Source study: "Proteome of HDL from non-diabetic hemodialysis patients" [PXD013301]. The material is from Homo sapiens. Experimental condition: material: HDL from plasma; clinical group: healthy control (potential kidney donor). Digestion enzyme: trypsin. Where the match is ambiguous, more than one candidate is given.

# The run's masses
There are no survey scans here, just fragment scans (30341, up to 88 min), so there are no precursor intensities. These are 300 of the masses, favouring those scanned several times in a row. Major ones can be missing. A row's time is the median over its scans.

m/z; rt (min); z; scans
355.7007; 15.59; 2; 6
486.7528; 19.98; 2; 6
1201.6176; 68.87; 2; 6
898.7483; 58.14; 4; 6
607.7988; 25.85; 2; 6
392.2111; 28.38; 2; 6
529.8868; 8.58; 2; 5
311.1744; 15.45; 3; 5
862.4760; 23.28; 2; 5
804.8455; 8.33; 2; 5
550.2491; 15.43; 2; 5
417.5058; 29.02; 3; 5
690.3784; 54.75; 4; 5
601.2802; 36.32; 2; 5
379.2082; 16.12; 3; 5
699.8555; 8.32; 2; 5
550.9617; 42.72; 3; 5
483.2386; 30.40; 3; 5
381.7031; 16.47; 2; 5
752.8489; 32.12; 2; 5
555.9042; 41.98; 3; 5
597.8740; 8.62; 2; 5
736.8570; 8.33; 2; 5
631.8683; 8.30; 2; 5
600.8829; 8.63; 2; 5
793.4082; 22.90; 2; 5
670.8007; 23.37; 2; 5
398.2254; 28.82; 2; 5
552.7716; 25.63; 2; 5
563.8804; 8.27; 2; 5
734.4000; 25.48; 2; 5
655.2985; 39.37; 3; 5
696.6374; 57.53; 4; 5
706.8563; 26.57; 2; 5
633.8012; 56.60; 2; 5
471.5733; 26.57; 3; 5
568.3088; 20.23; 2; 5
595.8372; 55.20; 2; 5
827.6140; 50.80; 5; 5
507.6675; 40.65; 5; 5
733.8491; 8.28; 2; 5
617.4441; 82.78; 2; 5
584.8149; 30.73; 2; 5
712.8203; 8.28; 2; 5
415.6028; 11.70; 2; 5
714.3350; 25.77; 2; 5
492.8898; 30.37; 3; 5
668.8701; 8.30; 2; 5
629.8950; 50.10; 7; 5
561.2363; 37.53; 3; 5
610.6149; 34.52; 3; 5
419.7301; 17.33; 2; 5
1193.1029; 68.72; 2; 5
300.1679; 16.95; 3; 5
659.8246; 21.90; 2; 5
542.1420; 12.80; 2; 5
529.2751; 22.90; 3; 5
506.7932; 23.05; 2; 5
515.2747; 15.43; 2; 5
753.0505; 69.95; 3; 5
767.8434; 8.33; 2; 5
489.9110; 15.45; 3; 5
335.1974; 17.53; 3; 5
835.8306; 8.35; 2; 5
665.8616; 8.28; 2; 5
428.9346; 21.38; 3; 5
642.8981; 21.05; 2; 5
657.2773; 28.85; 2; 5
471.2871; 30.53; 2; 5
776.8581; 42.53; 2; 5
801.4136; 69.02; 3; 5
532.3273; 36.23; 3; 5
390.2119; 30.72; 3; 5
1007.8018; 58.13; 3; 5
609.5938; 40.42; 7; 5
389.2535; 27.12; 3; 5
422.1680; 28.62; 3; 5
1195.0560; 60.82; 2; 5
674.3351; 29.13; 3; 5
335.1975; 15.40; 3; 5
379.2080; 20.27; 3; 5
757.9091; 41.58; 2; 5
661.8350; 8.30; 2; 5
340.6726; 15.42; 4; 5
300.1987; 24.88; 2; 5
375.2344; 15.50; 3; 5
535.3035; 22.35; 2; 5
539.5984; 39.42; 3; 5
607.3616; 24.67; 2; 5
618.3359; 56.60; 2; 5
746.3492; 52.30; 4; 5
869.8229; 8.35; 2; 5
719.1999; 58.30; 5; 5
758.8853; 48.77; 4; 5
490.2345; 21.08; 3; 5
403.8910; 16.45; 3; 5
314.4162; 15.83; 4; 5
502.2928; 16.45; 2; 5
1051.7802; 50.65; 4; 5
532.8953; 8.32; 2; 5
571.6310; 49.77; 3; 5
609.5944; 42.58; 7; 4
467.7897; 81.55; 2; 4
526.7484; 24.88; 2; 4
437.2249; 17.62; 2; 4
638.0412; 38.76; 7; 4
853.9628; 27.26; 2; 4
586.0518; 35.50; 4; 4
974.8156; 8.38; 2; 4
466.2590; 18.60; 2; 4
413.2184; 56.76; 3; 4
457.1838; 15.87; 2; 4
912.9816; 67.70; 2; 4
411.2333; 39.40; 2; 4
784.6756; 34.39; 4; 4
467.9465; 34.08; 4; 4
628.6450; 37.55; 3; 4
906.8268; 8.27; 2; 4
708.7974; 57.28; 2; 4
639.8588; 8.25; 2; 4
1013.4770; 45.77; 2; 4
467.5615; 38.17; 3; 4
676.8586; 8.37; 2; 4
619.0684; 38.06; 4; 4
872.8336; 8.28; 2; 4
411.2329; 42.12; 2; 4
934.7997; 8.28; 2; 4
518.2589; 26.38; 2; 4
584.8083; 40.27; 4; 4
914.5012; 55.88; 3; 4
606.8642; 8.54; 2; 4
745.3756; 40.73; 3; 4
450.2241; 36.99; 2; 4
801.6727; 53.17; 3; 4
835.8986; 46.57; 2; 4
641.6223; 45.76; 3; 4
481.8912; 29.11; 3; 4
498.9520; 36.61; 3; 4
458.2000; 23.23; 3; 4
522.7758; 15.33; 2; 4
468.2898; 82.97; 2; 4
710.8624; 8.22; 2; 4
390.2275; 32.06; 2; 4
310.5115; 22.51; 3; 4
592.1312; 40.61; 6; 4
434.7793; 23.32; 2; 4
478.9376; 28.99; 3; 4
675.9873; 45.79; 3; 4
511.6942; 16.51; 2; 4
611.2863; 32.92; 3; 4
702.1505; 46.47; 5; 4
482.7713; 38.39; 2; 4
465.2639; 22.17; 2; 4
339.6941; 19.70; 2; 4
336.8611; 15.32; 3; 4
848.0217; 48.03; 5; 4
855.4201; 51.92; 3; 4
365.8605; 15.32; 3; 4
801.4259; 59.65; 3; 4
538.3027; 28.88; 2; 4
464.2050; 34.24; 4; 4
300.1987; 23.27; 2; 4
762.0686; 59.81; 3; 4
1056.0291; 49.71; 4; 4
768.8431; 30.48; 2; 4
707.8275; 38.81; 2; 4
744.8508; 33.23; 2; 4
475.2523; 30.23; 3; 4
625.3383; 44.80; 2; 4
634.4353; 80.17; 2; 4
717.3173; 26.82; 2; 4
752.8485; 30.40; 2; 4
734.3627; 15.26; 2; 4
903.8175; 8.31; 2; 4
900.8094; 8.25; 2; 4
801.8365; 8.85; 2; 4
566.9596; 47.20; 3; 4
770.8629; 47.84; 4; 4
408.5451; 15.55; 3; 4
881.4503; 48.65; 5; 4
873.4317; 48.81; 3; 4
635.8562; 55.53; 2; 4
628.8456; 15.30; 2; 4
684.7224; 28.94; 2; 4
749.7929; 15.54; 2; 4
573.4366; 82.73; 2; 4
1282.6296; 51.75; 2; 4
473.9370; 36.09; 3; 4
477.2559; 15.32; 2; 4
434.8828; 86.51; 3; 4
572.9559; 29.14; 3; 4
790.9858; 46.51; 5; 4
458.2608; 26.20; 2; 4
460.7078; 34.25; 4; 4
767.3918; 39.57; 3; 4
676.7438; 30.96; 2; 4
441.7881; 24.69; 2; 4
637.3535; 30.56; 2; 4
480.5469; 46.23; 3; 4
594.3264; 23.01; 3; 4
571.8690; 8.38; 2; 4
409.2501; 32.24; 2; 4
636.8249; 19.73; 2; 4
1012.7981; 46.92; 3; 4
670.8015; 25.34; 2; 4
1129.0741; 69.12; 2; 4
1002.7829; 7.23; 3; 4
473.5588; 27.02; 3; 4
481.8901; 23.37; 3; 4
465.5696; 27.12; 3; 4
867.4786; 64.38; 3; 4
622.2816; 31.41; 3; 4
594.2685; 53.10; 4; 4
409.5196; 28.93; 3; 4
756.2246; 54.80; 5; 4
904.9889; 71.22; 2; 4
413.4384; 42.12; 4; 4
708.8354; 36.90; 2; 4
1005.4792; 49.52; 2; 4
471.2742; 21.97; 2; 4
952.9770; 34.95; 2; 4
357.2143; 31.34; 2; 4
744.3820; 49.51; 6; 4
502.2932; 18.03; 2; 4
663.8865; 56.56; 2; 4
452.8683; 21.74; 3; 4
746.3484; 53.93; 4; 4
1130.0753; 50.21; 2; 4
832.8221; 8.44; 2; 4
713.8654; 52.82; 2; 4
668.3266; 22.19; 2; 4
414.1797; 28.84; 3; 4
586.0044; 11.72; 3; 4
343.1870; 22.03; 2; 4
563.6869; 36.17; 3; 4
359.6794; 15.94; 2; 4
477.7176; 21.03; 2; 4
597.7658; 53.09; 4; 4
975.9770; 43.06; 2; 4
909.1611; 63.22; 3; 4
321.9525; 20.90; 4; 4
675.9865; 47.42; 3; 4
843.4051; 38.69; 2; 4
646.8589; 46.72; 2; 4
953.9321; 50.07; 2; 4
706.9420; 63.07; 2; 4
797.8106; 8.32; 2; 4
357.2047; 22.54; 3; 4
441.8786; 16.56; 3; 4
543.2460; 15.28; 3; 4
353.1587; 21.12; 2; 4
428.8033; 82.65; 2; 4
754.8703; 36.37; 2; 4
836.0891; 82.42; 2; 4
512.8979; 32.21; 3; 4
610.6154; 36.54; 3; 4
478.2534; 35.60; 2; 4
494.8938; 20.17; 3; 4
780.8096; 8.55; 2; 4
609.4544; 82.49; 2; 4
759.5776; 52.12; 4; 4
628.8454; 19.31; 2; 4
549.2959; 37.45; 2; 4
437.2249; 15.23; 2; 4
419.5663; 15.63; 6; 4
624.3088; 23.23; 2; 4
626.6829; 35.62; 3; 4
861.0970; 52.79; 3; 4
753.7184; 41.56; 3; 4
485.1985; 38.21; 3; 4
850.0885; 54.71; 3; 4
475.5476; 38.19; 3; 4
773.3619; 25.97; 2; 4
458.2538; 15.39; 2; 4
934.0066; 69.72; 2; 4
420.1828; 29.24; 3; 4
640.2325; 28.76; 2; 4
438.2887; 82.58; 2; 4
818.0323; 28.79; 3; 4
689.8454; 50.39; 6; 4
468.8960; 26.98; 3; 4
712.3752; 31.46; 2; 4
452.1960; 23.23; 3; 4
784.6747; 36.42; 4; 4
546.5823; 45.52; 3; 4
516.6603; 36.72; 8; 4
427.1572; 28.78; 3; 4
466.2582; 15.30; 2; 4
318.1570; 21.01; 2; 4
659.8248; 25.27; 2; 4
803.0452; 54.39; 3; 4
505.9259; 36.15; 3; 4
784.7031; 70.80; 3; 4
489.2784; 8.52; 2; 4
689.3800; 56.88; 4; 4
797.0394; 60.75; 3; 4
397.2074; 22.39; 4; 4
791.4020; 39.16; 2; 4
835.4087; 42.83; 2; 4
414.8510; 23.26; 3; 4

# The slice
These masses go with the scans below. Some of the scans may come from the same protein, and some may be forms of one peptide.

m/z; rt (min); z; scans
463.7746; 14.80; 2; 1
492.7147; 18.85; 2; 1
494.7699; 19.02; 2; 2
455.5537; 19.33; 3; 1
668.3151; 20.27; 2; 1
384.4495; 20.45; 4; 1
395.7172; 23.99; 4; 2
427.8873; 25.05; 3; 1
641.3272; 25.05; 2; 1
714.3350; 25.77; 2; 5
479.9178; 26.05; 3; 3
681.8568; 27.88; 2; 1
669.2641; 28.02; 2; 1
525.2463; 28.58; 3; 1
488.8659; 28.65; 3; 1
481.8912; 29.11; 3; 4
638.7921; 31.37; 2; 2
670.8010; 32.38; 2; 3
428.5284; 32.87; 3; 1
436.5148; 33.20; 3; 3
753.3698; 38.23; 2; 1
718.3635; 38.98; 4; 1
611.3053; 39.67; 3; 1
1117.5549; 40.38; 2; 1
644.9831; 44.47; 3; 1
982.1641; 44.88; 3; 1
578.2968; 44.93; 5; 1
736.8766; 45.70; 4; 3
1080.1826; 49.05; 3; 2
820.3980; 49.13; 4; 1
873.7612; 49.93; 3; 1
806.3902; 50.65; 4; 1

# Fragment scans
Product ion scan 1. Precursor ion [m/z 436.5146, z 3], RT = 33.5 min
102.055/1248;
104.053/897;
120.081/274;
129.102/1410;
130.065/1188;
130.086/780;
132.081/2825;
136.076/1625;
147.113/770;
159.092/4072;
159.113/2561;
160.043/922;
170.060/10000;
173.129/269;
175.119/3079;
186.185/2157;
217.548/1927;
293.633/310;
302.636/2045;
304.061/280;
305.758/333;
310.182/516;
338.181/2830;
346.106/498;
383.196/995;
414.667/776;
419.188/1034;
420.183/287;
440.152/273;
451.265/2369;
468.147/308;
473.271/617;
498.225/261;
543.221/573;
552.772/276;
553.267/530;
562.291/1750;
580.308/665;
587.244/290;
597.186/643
Ranking:
* WQEEMELYR plus an aluminium ion in place of three protons (+23.958 Da), site not determined 0.90
Ion assignments: 102.055 E immonium, 104.053 M immonium, 136.076 Y immonium, 159.092 W immonium, 175.119 y1, 338.181 y2, 440.152 a3, 451.265 y3, 468.147 b3, 580.308 y4, 597.186 b4

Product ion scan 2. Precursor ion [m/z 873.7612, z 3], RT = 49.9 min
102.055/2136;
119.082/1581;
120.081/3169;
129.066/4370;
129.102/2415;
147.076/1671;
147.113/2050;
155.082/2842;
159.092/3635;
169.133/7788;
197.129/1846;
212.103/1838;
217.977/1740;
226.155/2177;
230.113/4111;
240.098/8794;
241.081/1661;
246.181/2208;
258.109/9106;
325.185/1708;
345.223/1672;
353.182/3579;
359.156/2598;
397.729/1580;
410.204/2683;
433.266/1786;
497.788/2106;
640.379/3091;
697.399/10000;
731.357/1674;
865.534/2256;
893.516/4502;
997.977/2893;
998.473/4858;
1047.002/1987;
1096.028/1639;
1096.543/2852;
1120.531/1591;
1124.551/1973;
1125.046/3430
Ranking:
* EQLGPVTQEFWDNLEKETEGLR via the M+1 peak 0.30
* EQLGPVTQEFWDN[Deamidated]LEKETEGLR 0.15
* EQLGPVTQ[Deamidated]EFWDNLEKETEGLR 0.05
Ion assignments for the leading candidate: 102.055 a1, 120.081 F immonium, 159.092 W immonium, 230.113 a2, 240.098 b2-H2O, 241.081 b2-NH3, 258.109 b2, 345.223 y3, 353.182 b3-H2O, 359.156 int TQE, 410.204 b4-H2O, 997.977 y16++, 998.473 y16++ 13C, 1096.028 y18++, 1124.551 y19++, 1125.046 y19++ 13C

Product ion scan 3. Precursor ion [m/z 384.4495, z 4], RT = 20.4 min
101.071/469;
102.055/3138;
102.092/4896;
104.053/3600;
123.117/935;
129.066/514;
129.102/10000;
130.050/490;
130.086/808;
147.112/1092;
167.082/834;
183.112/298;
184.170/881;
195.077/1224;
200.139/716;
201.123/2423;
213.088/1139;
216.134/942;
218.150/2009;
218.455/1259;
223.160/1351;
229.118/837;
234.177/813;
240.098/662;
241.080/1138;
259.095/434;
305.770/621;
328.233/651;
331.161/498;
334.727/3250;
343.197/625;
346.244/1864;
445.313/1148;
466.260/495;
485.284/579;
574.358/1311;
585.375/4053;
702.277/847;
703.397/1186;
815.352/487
Ranking:
* QEMSKDLEEVKAK 0.99
Ion assignments: 101.071 a1, 102.055 E immonium, 104.053 M immonium, 129.102 y1-H2O, 130.086 y1-NH3, 147.112 y1, 200.139 y2-H2O, 201.123 y2-NH3, 218.150 y2, 223.160 y4++, 240.098 b2-H2O, 241.080 b2-NH3, 328.233 y3-H2O, 331.161 int SKD, 343.197 y6-H2O++, 346.244 y3, 445.313 y4, 466.260 y8++, 574.358 y5, 702.277 b6-NH3, 703.397 y6, 815.352 b7-NH3

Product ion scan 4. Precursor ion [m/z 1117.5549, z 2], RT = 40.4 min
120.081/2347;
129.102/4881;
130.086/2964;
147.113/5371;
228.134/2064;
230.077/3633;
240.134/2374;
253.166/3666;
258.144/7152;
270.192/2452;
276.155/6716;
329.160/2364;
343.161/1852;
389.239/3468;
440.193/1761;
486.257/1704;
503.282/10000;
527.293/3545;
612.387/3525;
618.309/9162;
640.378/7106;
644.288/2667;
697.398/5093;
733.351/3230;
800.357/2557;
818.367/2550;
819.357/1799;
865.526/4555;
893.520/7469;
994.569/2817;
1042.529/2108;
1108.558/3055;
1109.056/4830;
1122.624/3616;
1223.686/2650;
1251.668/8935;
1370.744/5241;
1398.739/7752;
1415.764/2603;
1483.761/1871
Ranking:
* LREQLGPVTQEFW[Dioxidation]DNLEK 0.90
Ion assignments: 120.081 F immonium, 129.102 y1-H2O, 130.086 y1-NH3, 147.113 y1, 228.134 int NL, 230.077 int DN, 253.166 b2-NH3, 258.144 y2-H2O, 270.192 b2, 276.155 y2, 343.161 int DNL, 389.239 y3, 486.257 y4-NH3, 503.282 y4, 527.293 b4, 618.309 y5, 640.378 b5, 697.398 b6, 818.367 y6-H2O, 819.357 y6-NH3, 865.526 a8, 893.520 b8, 994.569 b9, 1108.558 p-H2O++, 1109.056 p-H2O++ 13C, 1122.624 b10, 1251.668 b11, 1370.744 a12, 1398.739 b12

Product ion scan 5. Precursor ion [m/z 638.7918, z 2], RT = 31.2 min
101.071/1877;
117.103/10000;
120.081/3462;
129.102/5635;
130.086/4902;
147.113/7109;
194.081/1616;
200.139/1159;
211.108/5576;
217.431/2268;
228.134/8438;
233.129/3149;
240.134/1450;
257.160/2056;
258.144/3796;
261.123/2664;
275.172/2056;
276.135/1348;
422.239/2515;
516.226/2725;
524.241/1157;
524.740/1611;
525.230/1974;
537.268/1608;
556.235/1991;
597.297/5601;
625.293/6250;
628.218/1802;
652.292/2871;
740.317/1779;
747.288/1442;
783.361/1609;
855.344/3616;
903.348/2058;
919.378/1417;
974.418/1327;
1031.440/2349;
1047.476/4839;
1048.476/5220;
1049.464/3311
Ranking: unassigned

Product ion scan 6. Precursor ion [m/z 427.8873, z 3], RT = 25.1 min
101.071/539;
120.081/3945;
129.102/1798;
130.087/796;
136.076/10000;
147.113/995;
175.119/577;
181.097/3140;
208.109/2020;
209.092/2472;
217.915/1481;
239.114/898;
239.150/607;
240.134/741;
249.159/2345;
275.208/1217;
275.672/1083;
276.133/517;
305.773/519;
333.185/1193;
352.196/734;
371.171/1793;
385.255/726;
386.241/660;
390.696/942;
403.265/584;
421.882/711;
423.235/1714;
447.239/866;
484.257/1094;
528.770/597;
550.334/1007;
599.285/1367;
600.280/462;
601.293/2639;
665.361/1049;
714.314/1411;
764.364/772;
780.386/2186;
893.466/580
Ranking:
* QPYLDDFQKK 0.99
Ion assignments: 101.071 a1, 120.081 F immonium, 129.102 y1-H2O, 130.087 y1-NH3, 136.076 Y immonium, 147.113 y1, 208.109 b2-H2O, 209.092 b2-NH3, 275.208 y2, 275.672 y4++, 276.133 int FQ, 333.185 y5++, 371.171 b3-H2O, 385.255 y3-H2O, 386.241 y3-NH3, 390.696 y6++, 403.265 y3, 421.882 p-H2O+++, 447.239 y7++, 484.257 b4-H2O, 528.770 y8++, 550.334 y4, 599.285 b5-H2O, 665.361 y5, 714.314 b6-H2O, 780.386 y6, 893.466 y7

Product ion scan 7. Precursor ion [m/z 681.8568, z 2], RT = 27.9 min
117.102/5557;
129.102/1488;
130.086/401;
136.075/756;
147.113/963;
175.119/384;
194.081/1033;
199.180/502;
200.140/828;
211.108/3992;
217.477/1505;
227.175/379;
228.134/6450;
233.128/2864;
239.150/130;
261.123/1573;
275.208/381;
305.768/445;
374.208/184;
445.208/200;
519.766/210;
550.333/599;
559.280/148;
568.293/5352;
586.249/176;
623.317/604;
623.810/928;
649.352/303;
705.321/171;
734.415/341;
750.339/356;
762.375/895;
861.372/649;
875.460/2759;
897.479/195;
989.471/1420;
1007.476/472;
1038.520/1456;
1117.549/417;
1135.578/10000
Ranking:
* VQPYLD[Dehydrated]DFQKK 0.45
* VQPYLDD[Dehydrated]FQKK 0.45
Ion assignments for the leading candidate: 129.102 y1-H2O, 130.086 y1-NH3, 136.075 Y immonium, 147.113 y1, 200.140 a2, 211.108 b2-NH3, 228.134 b2, 233.128 int PY-CO, 261.123 int PY, 275.208 y2, 374.208 int PYL, 519.766 y8++, 550.333 y4, 568.293 y9++, 586.249 int PYLD[Dehydrated]D, 623.317 y10-H2O++, 623.810 y10-NH3++, 762.375 y6, 875.460 y7, 1038.520 y8, 1135.578 y9

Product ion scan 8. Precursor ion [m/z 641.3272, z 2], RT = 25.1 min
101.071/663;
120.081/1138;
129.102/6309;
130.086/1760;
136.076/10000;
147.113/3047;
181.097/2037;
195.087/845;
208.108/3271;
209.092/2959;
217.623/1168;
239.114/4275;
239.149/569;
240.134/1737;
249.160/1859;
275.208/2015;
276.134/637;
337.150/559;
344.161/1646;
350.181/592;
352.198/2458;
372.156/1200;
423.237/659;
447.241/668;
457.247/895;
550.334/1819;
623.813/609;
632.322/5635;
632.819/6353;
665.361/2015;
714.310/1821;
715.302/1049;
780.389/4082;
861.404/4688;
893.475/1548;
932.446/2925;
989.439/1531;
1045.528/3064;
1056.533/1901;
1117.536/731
Same neutral mass as scan 6, in a different charge state and at about the same time. Shared peaks include that scan's y1, y2, y4, y5, y6, y7 and y7++.
Ranking:
* QPYLDDFQKK 0.99
Ion assignments: 101.071 a1, 120.081 F immonium, 129.102 y1-H2O, 130.086 y1-NH3, 136.076 Y immonium, 147.113 y1, 208.108 b2-H2O, 209.092 b2-NH3, 275.208 y2, 276.134 int FQ, 372.156 b3-NH3, 447.241 y7++, 550.334 y4, 632.322 p-H2O++, 632.819 p-NH3++, 665.361 y5, 714.310 b6-H2O, 780.389 y6, 893.475 y7, 989.439 b8-H2O, 1056.533 y8, 1117.536 b9-H2O

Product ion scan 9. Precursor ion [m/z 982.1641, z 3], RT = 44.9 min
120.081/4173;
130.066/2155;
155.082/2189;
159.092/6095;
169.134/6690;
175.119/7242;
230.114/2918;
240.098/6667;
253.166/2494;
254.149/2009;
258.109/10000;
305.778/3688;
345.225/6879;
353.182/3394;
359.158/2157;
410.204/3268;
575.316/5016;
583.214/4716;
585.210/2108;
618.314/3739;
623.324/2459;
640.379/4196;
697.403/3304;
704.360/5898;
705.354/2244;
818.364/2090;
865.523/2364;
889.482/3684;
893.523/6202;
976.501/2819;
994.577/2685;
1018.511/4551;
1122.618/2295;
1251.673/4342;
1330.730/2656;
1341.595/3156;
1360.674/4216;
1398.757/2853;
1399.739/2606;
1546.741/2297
Compared with scan 4, this peptide measures about 710.38 Da heavier. Recurring here: scan 4's b5, b6, b8, b9, b10, b11 and b12.
Ranking:
* LREQLGPVTQEFWDNLEK[Carbamidomethyl]ETEGLR 0.70
Ion assignments: 120.081 F immonium, 155.082 int GP, 159.092 W immonium, 175.119 y1, 230.114 int TQ, 240.098 int EQ-H2O, 253.166 b2-NH3, 254.149 int GPV, 258.109 int EQ, 345.225 y3, 359.158 int TQE, 575.316 y5, 623.324 y10++, 640.379 b5, 697.403 b6, 704.360 y6, 865.523 a8, 889.482 y7, 893.523 b8, 976.501 p-NH3+++, 994.577 b9, 1018.511 y8, 1122.618 b10, 1251.673 b11, 1360.674 y11, 1398.757 b12, 1546.741 y12

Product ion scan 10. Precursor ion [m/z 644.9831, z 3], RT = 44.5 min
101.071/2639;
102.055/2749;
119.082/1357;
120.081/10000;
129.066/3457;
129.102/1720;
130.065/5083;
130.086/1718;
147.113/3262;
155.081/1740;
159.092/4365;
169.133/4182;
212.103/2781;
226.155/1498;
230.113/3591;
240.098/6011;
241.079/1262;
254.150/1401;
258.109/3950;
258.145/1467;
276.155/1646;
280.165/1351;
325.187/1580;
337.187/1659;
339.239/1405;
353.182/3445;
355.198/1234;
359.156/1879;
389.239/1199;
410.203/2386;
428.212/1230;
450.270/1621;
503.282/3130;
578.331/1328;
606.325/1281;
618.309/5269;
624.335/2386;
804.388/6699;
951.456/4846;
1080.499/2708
Relative to scan 4, the neutral mass is about 301.17 Da lighter. Recurring here: scan 4's y1, y2, y3, y4 and y5.
Ranking:
* EQLGPVTQEFWDNLEK 0.99
Ion assignments: 101.071 Q immonium, 102.055 a1, 120.081 F immonium, 129.102 y1-H2O, 130.086 y1-NH3, 147.113 y1, 155.081 int GP, 159.092 W immonium, 230.113 a2, 240.098 b2-H2O, 241.079 b2-NH3, 254.150 int GPV, 258.109 b2, 258.145 y2-H2O, 276.155 y2, 353.182 b3-H2O, 355.198 int GPVT, 359.156 int TQE, 389.239 y3, 410.203 b4-H2O, 428.212 b4, 503.282 y4, 606.325 b6-H2O, 618.309 y5, 624.335 b6, 804.388 y6, 951.456 y7, 1080.499 y8

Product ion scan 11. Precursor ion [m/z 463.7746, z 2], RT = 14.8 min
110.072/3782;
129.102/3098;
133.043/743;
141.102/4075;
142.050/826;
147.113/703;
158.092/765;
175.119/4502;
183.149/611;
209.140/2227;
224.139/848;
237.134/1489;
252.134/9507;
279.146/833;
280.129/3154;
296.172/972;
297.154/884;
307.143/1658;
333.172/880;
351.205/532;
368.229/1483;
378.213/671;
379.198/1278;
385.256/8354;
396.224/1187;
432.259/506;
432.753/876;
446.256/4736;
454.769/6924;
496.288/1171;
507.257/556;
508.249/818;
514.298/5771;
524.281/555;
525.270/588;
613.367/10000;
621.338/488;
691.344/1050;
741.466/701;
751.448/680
Ranking:
* [Carbamidomethyl]-QKVEPLR 0.65
* QK[Carbamidomethyl]VEPLR 0.10
Ion assignments for the leading candidate: 158.092 a1, 175.119 y1, 296.172 b2-H2O, 297.154 b2-NH3, 368.229 y3-NH3, 385.256 y3, 396.224 b3-NH3, 454.769 p-H2O++, 496.288 y4-H2O, 514.298 y4, 524.281 b4-H2O, 525.270 b4-NH3, 613.367 y5, 621.338 b5-H2O, 741.466 y6

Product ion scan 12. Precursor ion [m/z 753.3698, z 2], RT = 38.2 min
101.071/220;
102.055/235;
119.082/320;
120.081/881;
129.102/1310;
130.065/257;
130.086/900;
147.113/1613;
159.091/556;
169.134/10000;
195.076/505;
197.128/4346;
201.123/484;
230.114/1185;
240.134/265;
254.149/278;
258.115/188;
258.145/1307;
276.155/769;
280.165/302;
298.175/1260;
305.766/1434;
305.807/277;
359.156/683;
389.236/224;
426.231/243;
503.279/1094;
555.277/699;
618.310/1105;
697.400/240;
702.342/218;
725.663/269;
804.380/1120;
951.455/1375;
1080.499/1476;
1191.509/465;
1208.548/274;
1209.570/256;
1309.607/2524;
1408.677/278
Relative to scan 10, this peptide measures about 427.20 Da lighter. Shared peaks include that scan's y1, y2, y3, y4, y5, y6, y7 and y8. Moved by the same mass: that scan's b6 to 197.128 (b2 here).
Ranking:
* PVTQEFWDNLEK 0.99
Ion assignments: 101.071 Q immonium, 102.055 E immonium, 120.081 F immonium, 129.102 y1-H2O, 130.086 y1-NH3, 147.113 y1, 159.091 W immonium, 169.134 a2, 197.128 b2, 201.123 int VT, 230.114 int TQ, 258.145 y2-H2O, 276.155 y2, 280.165 b3-H2O, 298.175 b3, 359.156 int TQE, 389.236 y3, 426.231 b4, 503.279 y4, 555.277 b5, 618.310 y5, 702.342 b6, 804.380 y6, 951.455 y7, 1080.499 y8, 1191.509 y9-NH3, 1208.548 y9, 1309.607 y10, 1408.677 y11

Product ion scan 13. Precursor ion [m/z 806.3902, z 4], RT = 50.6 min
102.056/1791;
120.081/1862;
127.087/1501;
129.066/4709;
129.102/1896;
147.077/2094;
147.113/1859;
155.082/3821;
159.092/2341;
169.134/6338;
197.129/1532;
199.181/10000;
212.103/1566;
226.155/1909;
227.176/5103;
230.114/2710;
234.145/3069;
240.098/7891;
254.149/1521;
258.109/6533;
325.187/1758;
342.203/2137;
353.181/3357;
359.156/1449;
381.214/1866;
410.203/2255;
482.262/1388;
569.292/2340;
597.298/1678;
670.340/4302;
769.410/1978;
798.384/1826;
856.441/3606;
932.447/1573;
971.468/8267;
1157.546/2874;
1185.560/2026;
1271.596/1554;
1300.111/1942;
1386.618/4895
Ranking:
* EQLGPVTQEFWDN[Deamidated]LEKETEGLRQEMSK 0.25
* EQLGPVTQEFWDNLEKETEGLRQEMSK via the M+1 peak 0.15
* EQLGPVTQEFWDNLEKETEGLRQ[Deamidated]EMSK 0.10
Ion assignments for the leading candidate: 102.056 a1, 120.081 F immonium, 129.102 y1-H2O, 147.113 y1, 159.092 W immonium, 230.114 a2, 234.145 y2, 240.098 b2-H2O, 254.149 int GPV, 258.109 b2, 353.181 b3-H2O, 359.156 int TQE, 410.203 b4-H2O, 932.447 y23+++, 1185.560 y19++, 1300.111 y21++

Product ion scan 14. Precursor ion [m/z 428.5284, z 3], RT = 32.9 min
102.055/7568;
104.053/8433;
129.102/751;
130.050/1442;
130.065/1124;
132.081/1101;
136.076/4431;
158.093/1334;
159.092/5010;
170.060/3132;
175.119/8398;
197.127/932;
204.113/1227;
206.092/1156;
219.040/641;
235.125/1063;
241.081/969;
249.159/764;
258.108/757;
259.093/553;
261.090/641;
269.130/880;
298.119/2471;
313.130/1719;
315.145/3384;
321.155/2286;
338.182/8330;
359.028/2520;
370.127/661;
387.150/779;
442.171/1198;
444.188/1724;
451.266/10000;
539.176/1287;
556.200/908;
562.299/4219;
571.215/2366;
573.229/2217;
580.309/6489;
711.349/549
Compared with scan 1, the neutral mass is about 23.96 Da lighter. Recurring here: that scan's y1, y2, y3 and y4. Shifted by that mass: scan 1's b3 to 444.188, b4 to 573.229.
Ranking:
* WQEEMELYR 0.99
Ion assignments: 102.055 E immonium, 104.053 M immonium, 136.076 Y immonium, 158.093 y1-NH3, 159.092 W immonium, 175.119 y1, 241.081 int EE-H2O, 258.108 int QE, 259.093 int EE, 261.090 int EM, 298.119 b2-NH3, 315.145 b2, 321.155 y2-NH3, 338.182 y2, 387.150 int QEE, 444.188 b3, 451.266 y3, 556.200 b4-NH3, 562.299 y4-H2O, 573.229 b4, 580.309 y4, 711.349 y5

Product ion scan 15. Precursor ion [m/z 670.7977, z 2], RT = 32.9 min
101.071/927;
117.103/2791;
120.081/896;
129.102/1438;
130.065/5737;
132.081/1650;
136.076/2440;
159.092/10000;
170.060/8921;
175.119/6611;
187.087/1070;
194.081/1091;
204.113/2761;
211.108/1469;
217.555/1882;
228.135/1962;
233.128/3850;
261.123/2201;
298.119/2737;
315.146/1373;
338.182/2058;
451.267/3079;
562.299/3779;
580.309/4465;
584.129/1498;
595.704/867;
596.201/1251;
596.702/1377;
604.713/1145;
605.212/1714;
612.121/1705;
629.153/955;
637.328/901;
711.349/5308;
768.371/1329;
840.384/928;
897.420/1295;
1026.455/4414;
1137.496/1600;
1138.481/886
Ranking:
* WQEE[Carbamidomethyl]MELYR 0.40
* WQE[Carbamidomethyl]EMELYR 0.20
* WQEEME[Carbamidomethyl]LYR 0.10
Ion assignments for the leading candidate: 101.071 Q immonium, 136.076 Y immonium, 159.092 W immonium, 175.119 y1, 298.119 b2-NH3, 315.146 b2, 338.182 y2, 451.267 y3, 562.299 y4-H2O, 580.309 y4, 711.349 y5, 897.420 y6, 1026.455 y7, 1137.496 y8-NH3

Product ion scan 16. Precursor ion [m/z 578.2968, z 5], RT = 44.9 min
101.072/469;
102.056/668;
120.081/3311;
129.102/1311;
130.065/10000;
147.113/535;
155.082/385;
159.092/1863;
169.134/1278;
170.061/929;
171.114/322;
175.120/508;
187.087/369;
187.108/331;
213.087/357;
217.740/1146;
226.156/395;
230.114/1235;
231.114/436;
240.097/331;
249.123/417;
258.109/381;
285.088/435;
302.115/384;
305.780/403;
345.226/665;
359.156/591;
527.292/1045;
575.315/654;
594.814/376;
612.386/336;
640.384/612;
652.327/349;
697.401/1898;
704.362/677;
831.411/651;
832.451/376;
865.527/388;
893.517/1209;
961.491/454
Compared with scan 4, this peptide measures about 653.35 Da heavier. Recurring here: that scan's b4, b5, b6 and b8.
Ranking:
* LREQLGPVTQEFWDNLEKETEGLR 0.99
Ion assignments: 101.072 Q immonium, 102.056 E immonium, 120.081 F immonium, 159.092 W immonium, 175.120 y1, 345.226 y3, 359.156 int TQE, 527.292 b4, 575.315 y5, 594.814 y10++, 612.386 a5, 640.384 b5, 652.327 y11++, 697.401 b6, 704.362 y6, 832.451 y7, 865.527 a8, 893.517 b8, 961.491 y8

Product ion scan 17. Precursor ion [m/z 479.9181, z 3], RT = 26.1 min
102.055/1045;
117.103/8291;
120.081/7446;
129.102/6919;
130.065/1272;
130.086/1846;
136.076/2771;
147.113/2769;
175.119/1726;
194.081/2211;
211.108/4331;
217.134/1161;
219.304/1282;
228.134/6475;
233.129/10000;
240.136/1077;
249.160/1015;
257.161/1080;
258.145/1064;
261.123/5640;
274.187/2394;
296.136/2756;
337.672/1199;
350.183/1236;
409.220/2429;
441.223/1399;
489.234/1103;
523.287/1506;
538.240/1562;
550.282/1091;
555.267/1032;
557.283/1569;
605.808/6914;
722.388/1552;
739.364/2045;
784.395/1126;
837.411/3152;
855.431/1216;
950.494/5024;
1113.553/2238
Ranking:
* VQPYLDDFQK[Carbamidomethyl]K 0.45
* VQPYLDD[Carbamidomethyl]FQKK 0.25
Ion assignments for the leading candidate: 120.081 F immonium, 129.102 y1-H2O, 130.086 y1-NH3, 136.076 Y immonium, 147.113 y1, 211.108 b2-NH3, 228.134 b2, 233.129 int PY-CO, 261.123 int PY, 489.234 int PYLD, 557.283 y8++, 605.808 y9++, 722.388 y5, 837.411 y6, 950.494 y7, 1113.553 y8

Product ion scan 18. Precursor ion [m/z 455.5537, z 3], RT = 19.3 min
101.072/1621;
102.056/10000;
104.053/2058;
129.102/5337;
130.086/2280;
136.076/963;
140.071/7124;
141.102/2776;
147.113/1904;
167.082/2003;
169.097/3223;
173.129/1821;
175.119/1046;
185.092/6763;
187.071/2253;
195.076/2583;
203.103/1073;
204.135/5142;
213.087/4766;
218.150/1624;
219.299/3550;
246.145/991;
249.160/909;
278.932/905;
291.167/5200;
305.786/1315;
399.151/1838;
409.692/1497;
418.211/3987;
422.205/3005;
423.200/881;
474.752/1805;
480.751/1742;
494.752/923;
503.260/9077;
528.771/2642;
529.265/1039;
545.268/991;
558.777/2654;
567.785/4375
Ranking:
* ETEGLRQEM[Carbamidomethyl]SK 0.40
* ETEGLRQE[Carbamidomethyl]MSK 0.05
Ion assignments for the leading candidate: 101.072 Q immonium, 102.056 a1, 104.053 M immonium, 129.102 y1-H2O, 130.086 y1-NH3, 147.113 y1, 187.071 int EG, 203.103 a2, 213.087 b2-H2O, 399.151 b4-H2O, 409.692 y6-NH3++, 418.211 y6++, 422.205 y3, 474.752 y7++, 494.752 y8-NH3++, 503.260 y8++, 558.777 y9-H2O++, 567.785 y9++

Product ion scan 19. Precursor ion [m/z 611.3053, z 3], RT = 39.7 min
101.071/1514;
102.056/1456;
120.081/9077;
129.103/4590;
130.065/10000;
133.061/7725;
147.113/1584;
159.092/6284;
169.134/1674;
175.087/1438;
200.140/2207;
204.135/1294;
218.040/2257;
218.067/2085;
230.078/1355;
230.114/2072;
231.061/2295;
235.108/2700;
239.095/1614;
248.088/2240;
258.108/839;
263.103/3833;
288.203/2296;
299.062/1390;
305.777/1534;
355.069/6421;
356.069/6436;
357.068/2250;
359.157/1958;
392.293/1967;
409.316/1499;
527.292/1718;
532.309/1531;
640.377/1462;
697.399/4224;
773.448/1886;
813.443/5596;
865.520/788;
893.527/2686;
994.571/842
Compared with scan 16, the neutral mass is about 1055.55 Da lighter. Recurring here: scan 16's b4, b5, b6 and b8.
Ranking:
* LREQLGPVTQEFWDN 0.99
Ion assignments: 101.071 Q immonium, 102.056 E immonium, 120.081 F immonium, 133.061 y1, 159.092 W immonium, 230.078 y2-H2O, 231.061 y2-NH3, 248.088 y2, 359.157 int TQE, 527.292 b4, 640.377 b5, 697.399 b6, 893.527 b8, 994.571 b9

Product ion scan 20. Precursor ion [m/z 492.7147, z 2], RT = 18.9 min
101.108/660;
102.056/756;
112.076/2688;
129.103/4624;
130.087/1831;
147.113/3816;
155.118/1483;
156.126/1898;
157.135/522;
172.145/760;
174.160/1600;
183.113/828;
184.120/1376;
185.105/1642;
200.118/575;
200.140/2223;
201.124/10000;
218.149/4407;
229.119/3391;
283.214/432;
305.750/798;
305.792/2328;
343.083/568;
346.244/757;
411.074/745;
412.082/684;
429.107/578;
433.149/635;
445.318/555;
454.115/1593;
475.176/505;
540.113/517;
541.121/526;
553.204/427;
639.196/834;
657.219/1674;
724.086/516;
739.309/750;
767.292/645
Relative to scan 3, the neutral mass is about 550.35 Da lighter. Recurring here: scan 3's y1, y2, y3 and y4.
Ranking:
* DLEEVKAK with an iron(III) ion in place of three protons (+52.911 Da) (unlocalised) 0.90
Ion assignments: 101.108 K immonium, 102.056 E immonium, 129.103 y1-H2O, 130.087 y1-NH3, 147.113 y1, 200.140 y2-H2O, 201.124 a2, 218.149 y2, 229.119 b2, 346.244 y3, 411.074 b3, 445.318 y4, 540.113 b4, 639.196 b5, 767.292 b6

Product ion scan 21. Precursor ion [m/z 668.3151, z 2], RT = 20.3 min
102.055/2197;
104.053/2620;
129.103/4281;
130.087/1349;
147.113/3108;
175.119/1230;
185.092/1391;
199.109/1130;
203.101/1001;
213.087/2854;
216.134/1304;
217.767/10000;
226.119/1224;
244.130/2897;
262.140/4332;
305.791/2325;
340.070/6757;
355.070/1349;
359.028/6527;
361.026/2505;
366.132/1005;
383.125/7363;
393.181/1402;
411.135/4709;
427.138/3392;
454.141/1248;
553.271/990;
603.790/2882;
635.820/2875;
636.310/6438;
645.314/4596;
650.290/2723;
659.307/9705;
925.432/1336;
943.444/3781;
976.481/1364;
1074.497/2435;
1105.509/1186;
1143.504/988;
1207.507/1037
Ranking:
* ETEGLRQEMS[Formyl]K 0.90
Ion assignments: 102.055 a1, 104.053 M immonium, 129.103 y1-H2O, 130.087 y1-NH3, 147.113 y1, 203.101 a2, 213.087 b2-H2O, 244.130 y2-H2O, 262.140 y2, 393.181 y3, 553.271 y9++, 603.790 y10++, 650.290 y5, 659.307 p-H2O++, 925.432 b8-H2O, 943.444 b8, 976.481 y8, 1074.497 b9, 1105.509 y9

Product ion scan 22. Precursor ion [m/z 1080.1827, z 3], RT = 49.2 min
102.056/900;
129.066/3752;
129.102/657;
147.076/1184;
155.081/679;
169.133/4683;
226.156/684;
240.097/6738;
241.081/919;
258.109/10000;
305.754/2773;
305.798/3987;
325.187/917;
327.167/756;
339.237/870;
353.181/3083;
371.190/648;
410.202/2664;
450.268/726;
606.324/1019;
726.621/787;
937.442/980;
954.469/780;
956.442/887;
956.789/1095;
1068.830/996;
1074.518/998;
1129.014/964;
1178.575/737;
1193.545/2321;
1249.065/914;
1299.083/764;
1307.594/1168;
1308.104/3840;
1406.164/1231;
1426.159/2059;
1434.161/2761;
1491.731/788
Ranking:
* EQLGPVTQEFW[Oxidation]DN[Deamidated]LEKETEGLRQEMSK 0.45
* EQLGPVTQEFWDN[Deamidated]LEKETEGLRQEM[Oxidation]SK 0.25
* EQLGPVTQEFWDNLEKETEGLRQ[Deamidated]EM[Oxidation]SK 0.10
Ion assignments for the leading candidate: 102.056 a1, 129.102 y1-H2O, 155.081 int GP, 240.097 b2-H2O, 241.081 b2-NH3, 258.109 b2, 353.181 b3-H2O, 371.190 b3, 410.202 b4-H2O, 606.324 b6-H2O, 954.469 y16++, 956.789 y24+++, 1074.518 p-NH3+++, 1129.014 y18++, 1178.575 y10, 1193.545 y19++, 1249.065 y20-NH3++, 1299.083 y21-H2O++, 1308.104 y21++, 1406.164 y23++, 1426.159 y24-NH3++

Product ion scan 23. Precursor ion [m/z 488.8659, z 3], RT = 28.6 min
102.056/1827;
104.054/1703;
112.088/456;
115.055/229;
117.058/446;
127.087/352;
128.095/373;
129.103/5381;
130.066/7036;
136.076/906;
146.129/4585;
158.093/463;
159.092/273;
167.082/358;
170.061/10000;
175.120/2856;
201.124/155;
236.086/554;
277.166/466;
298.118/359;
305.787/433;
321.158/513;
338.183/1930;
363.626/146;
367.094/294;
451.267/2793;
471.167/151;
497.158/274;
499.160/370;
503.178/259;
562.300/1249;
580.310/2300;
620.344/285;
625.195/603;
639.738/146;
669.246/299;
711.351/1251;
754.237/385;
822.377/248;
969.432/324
Compared with scan 14, the neutral mass is about 181.01 Da heavier. Recurring here: scan 14's y1, y2, y3, y4 and y5. Moved by the same mass: that scan's b3 to 625.195 (b4 here), b4 to 754.237 (b5 here).
Ranking:
* KWQEEMELYR + an iron(III) ion in place of three protons (+52.911 Da) (site open) 0.90
Ion assignments: 102.056 E immonium, 104.054 M immonium, 112.088 R-NH3 immonium, 136.076 Y immonium, 158.093 b2++, 159.092 W immonium, 175.120 y1, 321.158 y2-NH3, 338.183 y2, 451.267 y3, 562.300 y4-H2O, 580.310 y4, 625.195 b4, 711.351 y5, 754.237 b5, 822.377 y6-H2O

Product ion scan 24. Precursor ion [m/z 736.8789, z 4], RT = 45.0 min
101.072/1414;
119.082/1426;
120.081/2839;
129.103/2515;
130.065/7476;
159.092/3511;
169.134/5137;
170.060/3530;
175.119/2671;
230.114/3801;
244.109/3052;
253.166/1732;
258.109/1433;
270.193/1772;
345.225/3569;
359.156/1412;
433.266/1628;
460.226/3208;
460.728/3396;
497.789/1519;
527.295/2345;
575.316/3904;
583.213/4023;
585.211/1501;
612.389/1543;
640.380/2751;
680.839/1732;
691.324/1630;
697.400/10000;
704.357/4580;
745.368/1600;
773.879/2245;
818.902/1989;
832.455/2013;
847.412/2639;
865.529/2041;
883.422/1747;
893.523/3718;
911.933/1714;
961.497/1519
Compared with scan 16, the neutral mass is about 57.04 Da heavier. The peaks in common include scan 16's b6, b8, y1, y3, y5, y6, y7 and y8. Moved by the same mass, divided by the ion's charge: that scan's y11++ to 680.839.
Ranking:
* LREQLGPVTQEFWD[Carbamidomethyl]NLEKETEGLR 0.60
* LREQLGPVTQE[Carbamidomethyl]FWDNLEKETEGLR 0.05
Ion assignments for the leading candidate: 101.072 Q immonium, 120.081 F immonium, 159.092 W immonium, 175.119 y1, 230.114 int TQ, 253.166 b2-NH3, 258.109 int EQ, 270.193 b2, 345.225 y3, 359.156 int TQE, 497.789 b9++, 527.295 b4, 575.316 y5, 640.380 b5, 680.839 y11++, 697.400 b6, 704.357 y6, 773.879 y12++, 832.455 y7, 847.412 y13++, 865.529 a8, 893.523 b8, 911.933 y14++, 961.497 y8

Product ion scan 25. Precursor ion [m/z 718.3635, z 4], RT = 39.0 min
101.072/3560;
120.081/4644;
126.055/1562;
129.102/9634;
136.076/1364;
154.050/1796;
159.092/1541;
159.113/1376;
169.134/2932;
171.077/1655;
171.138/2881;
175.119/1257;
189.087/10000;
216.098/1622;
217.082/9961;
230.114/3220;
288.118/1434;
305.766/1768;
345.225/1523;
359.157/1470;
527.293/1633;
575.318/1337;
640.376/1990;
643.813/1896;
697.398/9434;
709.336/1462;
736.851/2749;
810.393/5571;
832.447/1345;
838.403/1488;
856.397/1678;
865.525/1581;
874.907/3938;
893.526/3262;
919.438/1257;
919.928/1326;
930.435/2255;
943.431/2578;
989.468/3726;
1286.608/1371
Relative to scan 16, the neutral mass is about 17.02 Da lighter. Shared peaks include that scan's b4, b5, b6, b8, y1, y3, y5 and y7. Moved by the same mass, divided by the ion's charge: that scan's y11++ to 643.813.
Ranking:
* LREQLGPVTQEFWDN[Ammonia-loss]LEKETEGLR 0.70
Ion assignments: 101.072 Q immonium, 120.081 F immonium, 159.092 W immonium, 175.119 y1, 230.114 int TQ, 288.118 int TEG, 345.225 y3, 359.157 int TQE, 527.293 b4, 575.318 y5, 640.376 b5, 643.813 y11++, 697.398 b6, 736.851 y12++, 810.393 y13++, 832.447 y7, 865.525 a8, 874.907 y14++, 893.526 b8, 930.435 y15-NH3++, 989.468 y16++, 1286.608 y11

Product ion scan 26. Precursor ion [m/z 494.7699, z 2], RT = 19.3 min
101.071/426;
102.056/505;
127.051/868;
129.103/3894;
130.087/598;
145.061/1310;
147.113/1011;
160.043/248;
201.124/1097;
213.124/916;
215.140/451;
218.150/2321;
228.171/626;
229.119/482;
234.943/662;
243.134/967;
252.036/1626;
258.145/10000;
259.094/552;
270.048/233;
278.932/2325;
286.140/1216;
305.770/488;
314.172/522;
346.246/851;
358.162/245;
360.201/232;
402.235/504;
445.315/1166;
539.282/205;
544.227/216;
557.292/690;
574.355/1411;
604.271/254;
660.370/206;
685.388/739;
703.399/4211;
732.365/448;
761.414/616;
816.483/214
Relative to scan 20, this peptide measures about 4.11 Da heavier. Shared peaks include that scan's y1, y2, y3 and y4. Shifted by that mass: that scan's b4 to 544.227.
Ranking:
* [Carbamidomethyl]-DLEEVKAK 0.60
* D[Carbamidomethyl]LEEVKAK 0.30
Ion assignments for the leading candidate: 102.056 E immonium, 129.103 y1-H2O, 130.087 y1-NH3, 145.061 a1, 147.113 y1, 201.124 y2-NH3, 215.140 int LE-CO, 218.150 y2, 228.171 int VK, 229.119 int EV, 243.134 int LE, 258.145 a2, 259.094 int EE, 286.140 b2, 346.246 y3, 358.162 int EEV, 445.315 y4, 544.227 b4, 574.355 y5, 685.388 y6-H2O, 703.399 y6, 816.483 y7

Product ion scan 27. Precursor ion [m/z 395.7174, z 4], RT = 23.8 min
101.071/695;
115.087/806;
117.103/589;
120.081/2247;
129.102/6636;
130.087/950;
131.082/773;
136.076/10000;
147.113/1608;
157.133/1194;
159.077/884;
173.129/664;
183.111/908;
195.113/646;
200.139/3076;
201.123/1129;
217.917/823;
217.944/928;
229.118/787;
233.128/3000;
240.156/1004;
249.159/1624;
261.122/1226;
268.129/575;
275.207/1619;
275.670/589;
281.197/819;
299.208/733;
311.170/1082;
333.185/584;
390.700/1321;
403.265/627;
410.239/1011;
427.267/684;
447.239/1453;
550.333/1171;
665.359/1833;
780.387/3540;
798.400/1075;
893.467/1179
Compared with scan 6, this peptide measures about 298.20 Da heavier. Shared peaks include scan 6's y4, y4++, y5, y5++, y6, y6++, y7 and y7++.
Ranking:
* AKVQPYLDDFQKK 0.99
Ion assignments: 101.071 Q immonium, 120.081 F immonium, 129.102 y1-H2O, 130.087 y1-NH3, 136.076 Y immonium, 147.113 y1, 183.111 b2-NH3, 200.139 b2, 201.123 int LD-CO, 229.118 int LD, 233.128 int PY-CO, 261.122 int PY, 275.207 y2, 275.670 y4++, 281.197 b3-H2O, 299.208 b3, 333.185 y5++, 390.700 y6++, 403.265 y3, 410.239 b4-NH3, 427.267 b4, 447.239 y7++, 550.333 y4, 665.359 y5, 780.387 y6, 893.467 y7

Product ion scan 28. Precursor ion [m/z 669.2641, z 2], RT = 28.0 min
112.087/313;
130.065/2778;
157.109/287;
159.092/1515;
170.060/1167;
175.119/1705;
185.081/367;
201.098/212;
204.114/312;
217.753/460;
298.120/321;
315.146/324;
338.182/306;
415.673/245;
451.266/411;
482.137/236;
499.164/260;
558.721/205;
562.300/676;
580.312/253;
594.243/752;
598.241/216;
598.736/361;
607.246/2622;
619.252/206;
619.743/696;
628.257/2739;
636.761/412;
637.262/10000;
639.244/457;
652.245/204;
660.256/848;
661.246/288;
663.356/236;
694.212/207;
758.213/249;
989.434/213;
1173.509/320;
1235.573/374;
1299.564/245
Compared with scan 14, this peptide measures about 53.95 Da heavier. Shared peaks include scan 14's b2, y1, y2, y3 and y4.
Ranking:
* WQEEM[Oxidation]ELYR plus a potassium ion in place of a proton (+37.956 Da), site not determined 0.90
Ion assignments: 112.087 R-NH3 immonium, 157.109 y1-H2O, 159.092 W immonium, 175.119 y1, 298.120 b2-NH3, 315.146 b2, 338.182 y2, 451.266 y3, 482.137 b3, 562.300 y4-H2O, 580.312 y4, 637.262 p-CH4SO++, 660.256 p-H2O++, 758.213 b5

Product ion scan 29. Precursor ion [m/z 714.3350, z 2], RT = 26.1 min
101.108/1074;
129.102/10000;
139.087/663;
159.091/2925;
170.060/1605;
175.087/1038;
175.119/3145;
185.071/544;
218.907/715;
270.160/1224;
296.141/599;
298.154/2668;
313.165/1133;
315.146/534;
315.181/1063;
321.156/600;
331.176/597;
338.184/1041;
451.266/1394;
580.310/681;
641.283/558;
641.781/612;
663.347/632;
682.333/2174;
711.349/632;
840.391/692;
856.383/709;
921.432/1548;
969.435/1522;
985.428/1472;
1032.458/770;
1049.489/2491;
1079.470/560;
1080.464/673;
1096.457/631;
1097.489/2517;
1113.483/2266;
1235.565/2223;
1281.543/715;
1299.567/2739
Compared with scan 23, the neutral mass is about 36.92 Da lighter. Shared peaks include scan 23's y1, y2, y3, y4 and y5.
Ranking:
* KW[Oxidation]QEEMELYR 0.65
* KWQEEM[Oxidation]ELYR 0.35
Ion assignments for the leading candidate: 101.108 a1, 159.091 W immonium, 175.119 y1, 313.165 b2-H2O, 321.156 y2-NH3, 331.176 b2, 338.184 y2, 451.266 y3, 580.310 y4, 641.283 y9-H2O++, 641.781 y9-H2O++ 13C, 711.349 y5, 840.391 y6, 969.435 y7, 1080.464 y8-NH3, 1097.489 y8, 1299.567 y9

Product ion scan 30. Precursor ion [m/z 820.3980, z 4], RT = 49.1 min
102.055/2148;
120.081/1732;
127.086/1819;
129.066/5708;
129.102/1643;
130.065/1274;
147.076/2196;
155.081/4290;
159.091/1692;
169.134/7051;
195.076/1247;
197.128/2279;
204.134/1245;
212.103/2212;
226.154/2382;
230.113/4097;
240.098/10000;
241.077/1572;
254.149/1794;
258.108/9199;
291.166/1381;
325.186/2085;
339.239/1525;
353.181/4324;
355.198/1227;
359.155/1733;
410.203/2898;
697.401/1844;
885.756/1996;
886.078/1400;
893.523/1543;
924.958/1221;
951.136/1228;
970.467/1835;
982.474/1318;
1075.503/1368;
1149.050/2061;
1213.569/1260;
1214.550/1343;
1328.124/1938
Ranking: no reliable match

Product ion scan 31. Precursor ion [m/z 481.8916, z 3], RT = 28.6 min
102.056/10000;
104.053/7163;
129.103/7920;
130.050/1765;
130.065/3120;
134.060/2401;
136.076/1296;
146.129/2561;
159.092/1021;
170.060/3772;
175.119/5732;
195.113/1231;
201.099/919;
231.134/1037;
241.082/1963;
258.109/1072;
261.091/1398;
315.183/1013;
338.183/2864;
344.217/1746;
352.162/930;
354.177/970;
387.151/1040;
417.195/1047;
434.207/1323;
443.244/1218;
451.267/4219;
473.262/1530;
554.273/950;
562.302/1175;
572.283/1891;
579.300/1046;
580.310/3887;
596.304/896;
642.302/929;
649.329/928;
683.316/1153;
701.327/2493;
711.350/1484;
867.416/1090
Ranking: no reliable match

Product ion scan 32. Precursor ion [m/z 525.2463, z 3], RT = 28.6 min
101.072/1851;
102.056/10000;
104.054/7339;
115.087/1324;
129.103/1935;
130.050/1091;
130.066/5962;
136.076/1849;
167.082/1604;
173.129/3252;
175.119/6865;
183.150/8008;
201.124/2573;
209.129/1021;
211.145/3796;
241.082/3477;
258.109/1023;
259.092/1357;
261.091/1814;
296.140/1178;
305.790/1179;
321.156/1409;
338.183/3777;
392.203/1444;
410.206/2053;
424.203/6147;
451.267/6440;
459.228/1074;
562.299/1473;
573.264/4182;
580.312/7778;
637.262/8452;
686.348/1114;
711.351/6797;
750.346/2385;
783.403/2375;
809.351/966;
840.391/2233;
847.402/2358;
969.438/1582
Relative to scan 23, this peptide measures about 109.14 Da heavier. Recurring here: scan 23's y1, y2, y3, y4 and y5.
Ranking:
* K[Hex]WQEEMELYR 0.85
Ion assignments: 101.072 Q immonium, 102.056 E immonium, 104.054 M immonium, 136.076 Y immonium, 175.119 y1, 321.156 y2-NH3, 338.183 y2, 451.267 y3, 459.228 b2-H2O, 562.299 y4-H2O, 580.312 y4, 711.351 y5, 840.391 y6, 969.438 y7

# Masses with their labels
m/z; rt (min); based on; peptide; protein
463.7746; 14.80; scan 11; [Carbamidomethyl]-QKVEPLR (uncertain); APOA1, if the peptide is right
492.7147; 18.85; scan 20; DLEEVKAK with an iron(III) ion in place of three protons (+52.911 Da); the site is not settled; APOA1
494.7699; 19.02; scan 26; [Carbamidomethyl]-DLEEVKAK (site uncertain); APOA1
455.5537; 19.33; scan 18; ETEGLRQEM[Carbamidomethyl]SK (only a guess); APOA1, if the peptide is right
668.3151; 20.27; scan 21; ETEGLRQEMS[Formyl]K; APOA1
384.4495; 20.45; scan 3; QEMSKDLEEVKAK; APOA1
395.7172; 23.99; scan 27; AKVQPYLDDFQKK; APOA1
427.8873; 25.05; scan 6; QPYLDDFQKK; APOA1
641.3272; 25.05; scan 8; QPYLDDFQKK; APOA1
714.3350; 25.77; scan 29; KW[Oxidation]QEEMELYR (site uncertain); APOA1
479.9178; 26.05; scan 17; VQPYLDDFQK[Carbamidomethyl]K (only a guess); APOA1, if the peptide is right
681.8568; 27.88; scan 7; VQPYLD[Dehydrated]DFQKK (site uncertain); APOA1
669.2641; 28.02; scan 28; WQEEM[Oxidation]ELYR + a potassium ion in place of a proton (+37.956 Da) (site open); APOA1
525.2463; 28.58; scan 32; K[Hex]WQEEMELYR; APOA1
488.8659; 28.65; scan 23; KWQEEMELYR and an iron(III) ion in place of three protons (+52.911 Da), position not fixed by the fragments; APOA1
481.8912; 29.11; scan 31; unknown; -
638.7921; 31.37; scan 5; unknown; -
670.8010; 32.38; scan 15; WQEE[Carbamidomethyl]MELYR (only a guess); APOA1, if the peptide is right
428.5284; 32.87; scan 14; WQEEMELYR; APOA1
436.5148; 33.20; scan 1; WQEEMELYR with an aluminium ion in place of three protons (+23.958 Da); the site is not settled; APOA1
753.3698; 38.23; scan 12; PVTQEFWDNLEK; APOA1
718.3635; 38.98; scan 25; LREQLGPVTQEFWDN[Ammonia-loss]LEKETEGLR (uncertain); APOA1, if the peptide is right
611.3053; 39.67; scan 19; LREQLGPVTQEFWDN; APOA1
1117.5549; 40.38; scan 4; LREQLGPVTQEFW[Dioxidation]DNLEK; APOA1
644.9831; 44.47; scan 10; EQLGPVTQEFWDNLEK; APOA1
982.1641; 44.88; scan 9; LREQLGPVTQEFWDNLEK[Carbamidomethyl]ETEGLR (uncertain); APOA1, if the peptide is right
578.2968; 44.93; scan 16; LREQLGPVTQEFWDNLEKETEGLR; APOA1
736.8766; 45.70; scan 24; LREQLGPVTQEFWD[Carbamidomethyl]NLEKETEGLR (uncertain); APOA1, if the peptide is right
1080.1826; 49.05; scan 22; EQLGPVTQEFW[Oxidation]DN[Deamidated]LEKETEGLRQEMSK (only a guess); APOA1, if the peptide is right
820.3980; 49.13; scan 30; unknown; -
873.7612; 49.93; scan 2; EQLGPVTQEFWDNLEKETEGLR via the M+1 peak (only a guess); APOA1, if the peptide is right
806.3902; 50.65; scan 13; EQLGPVTQEFWDN[Deamidated]LEKETEGLRQEMSK (only a guess); APOA1, if the peptide is right

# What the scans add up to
- Scans 1, 3, 4, 6, 7, 8, 10, 12, 14, 16, 19, 20, 21, 23, 26, 27, 28, 29 and 32: 13 peptides of Apolipoprotein A-I (APOA1, P02647). These scans cover residues 84-140 of its 267 residues. Scans 2, 9, 11, 13, 15, 17, 18, 22, 24 and 25 may belong here too.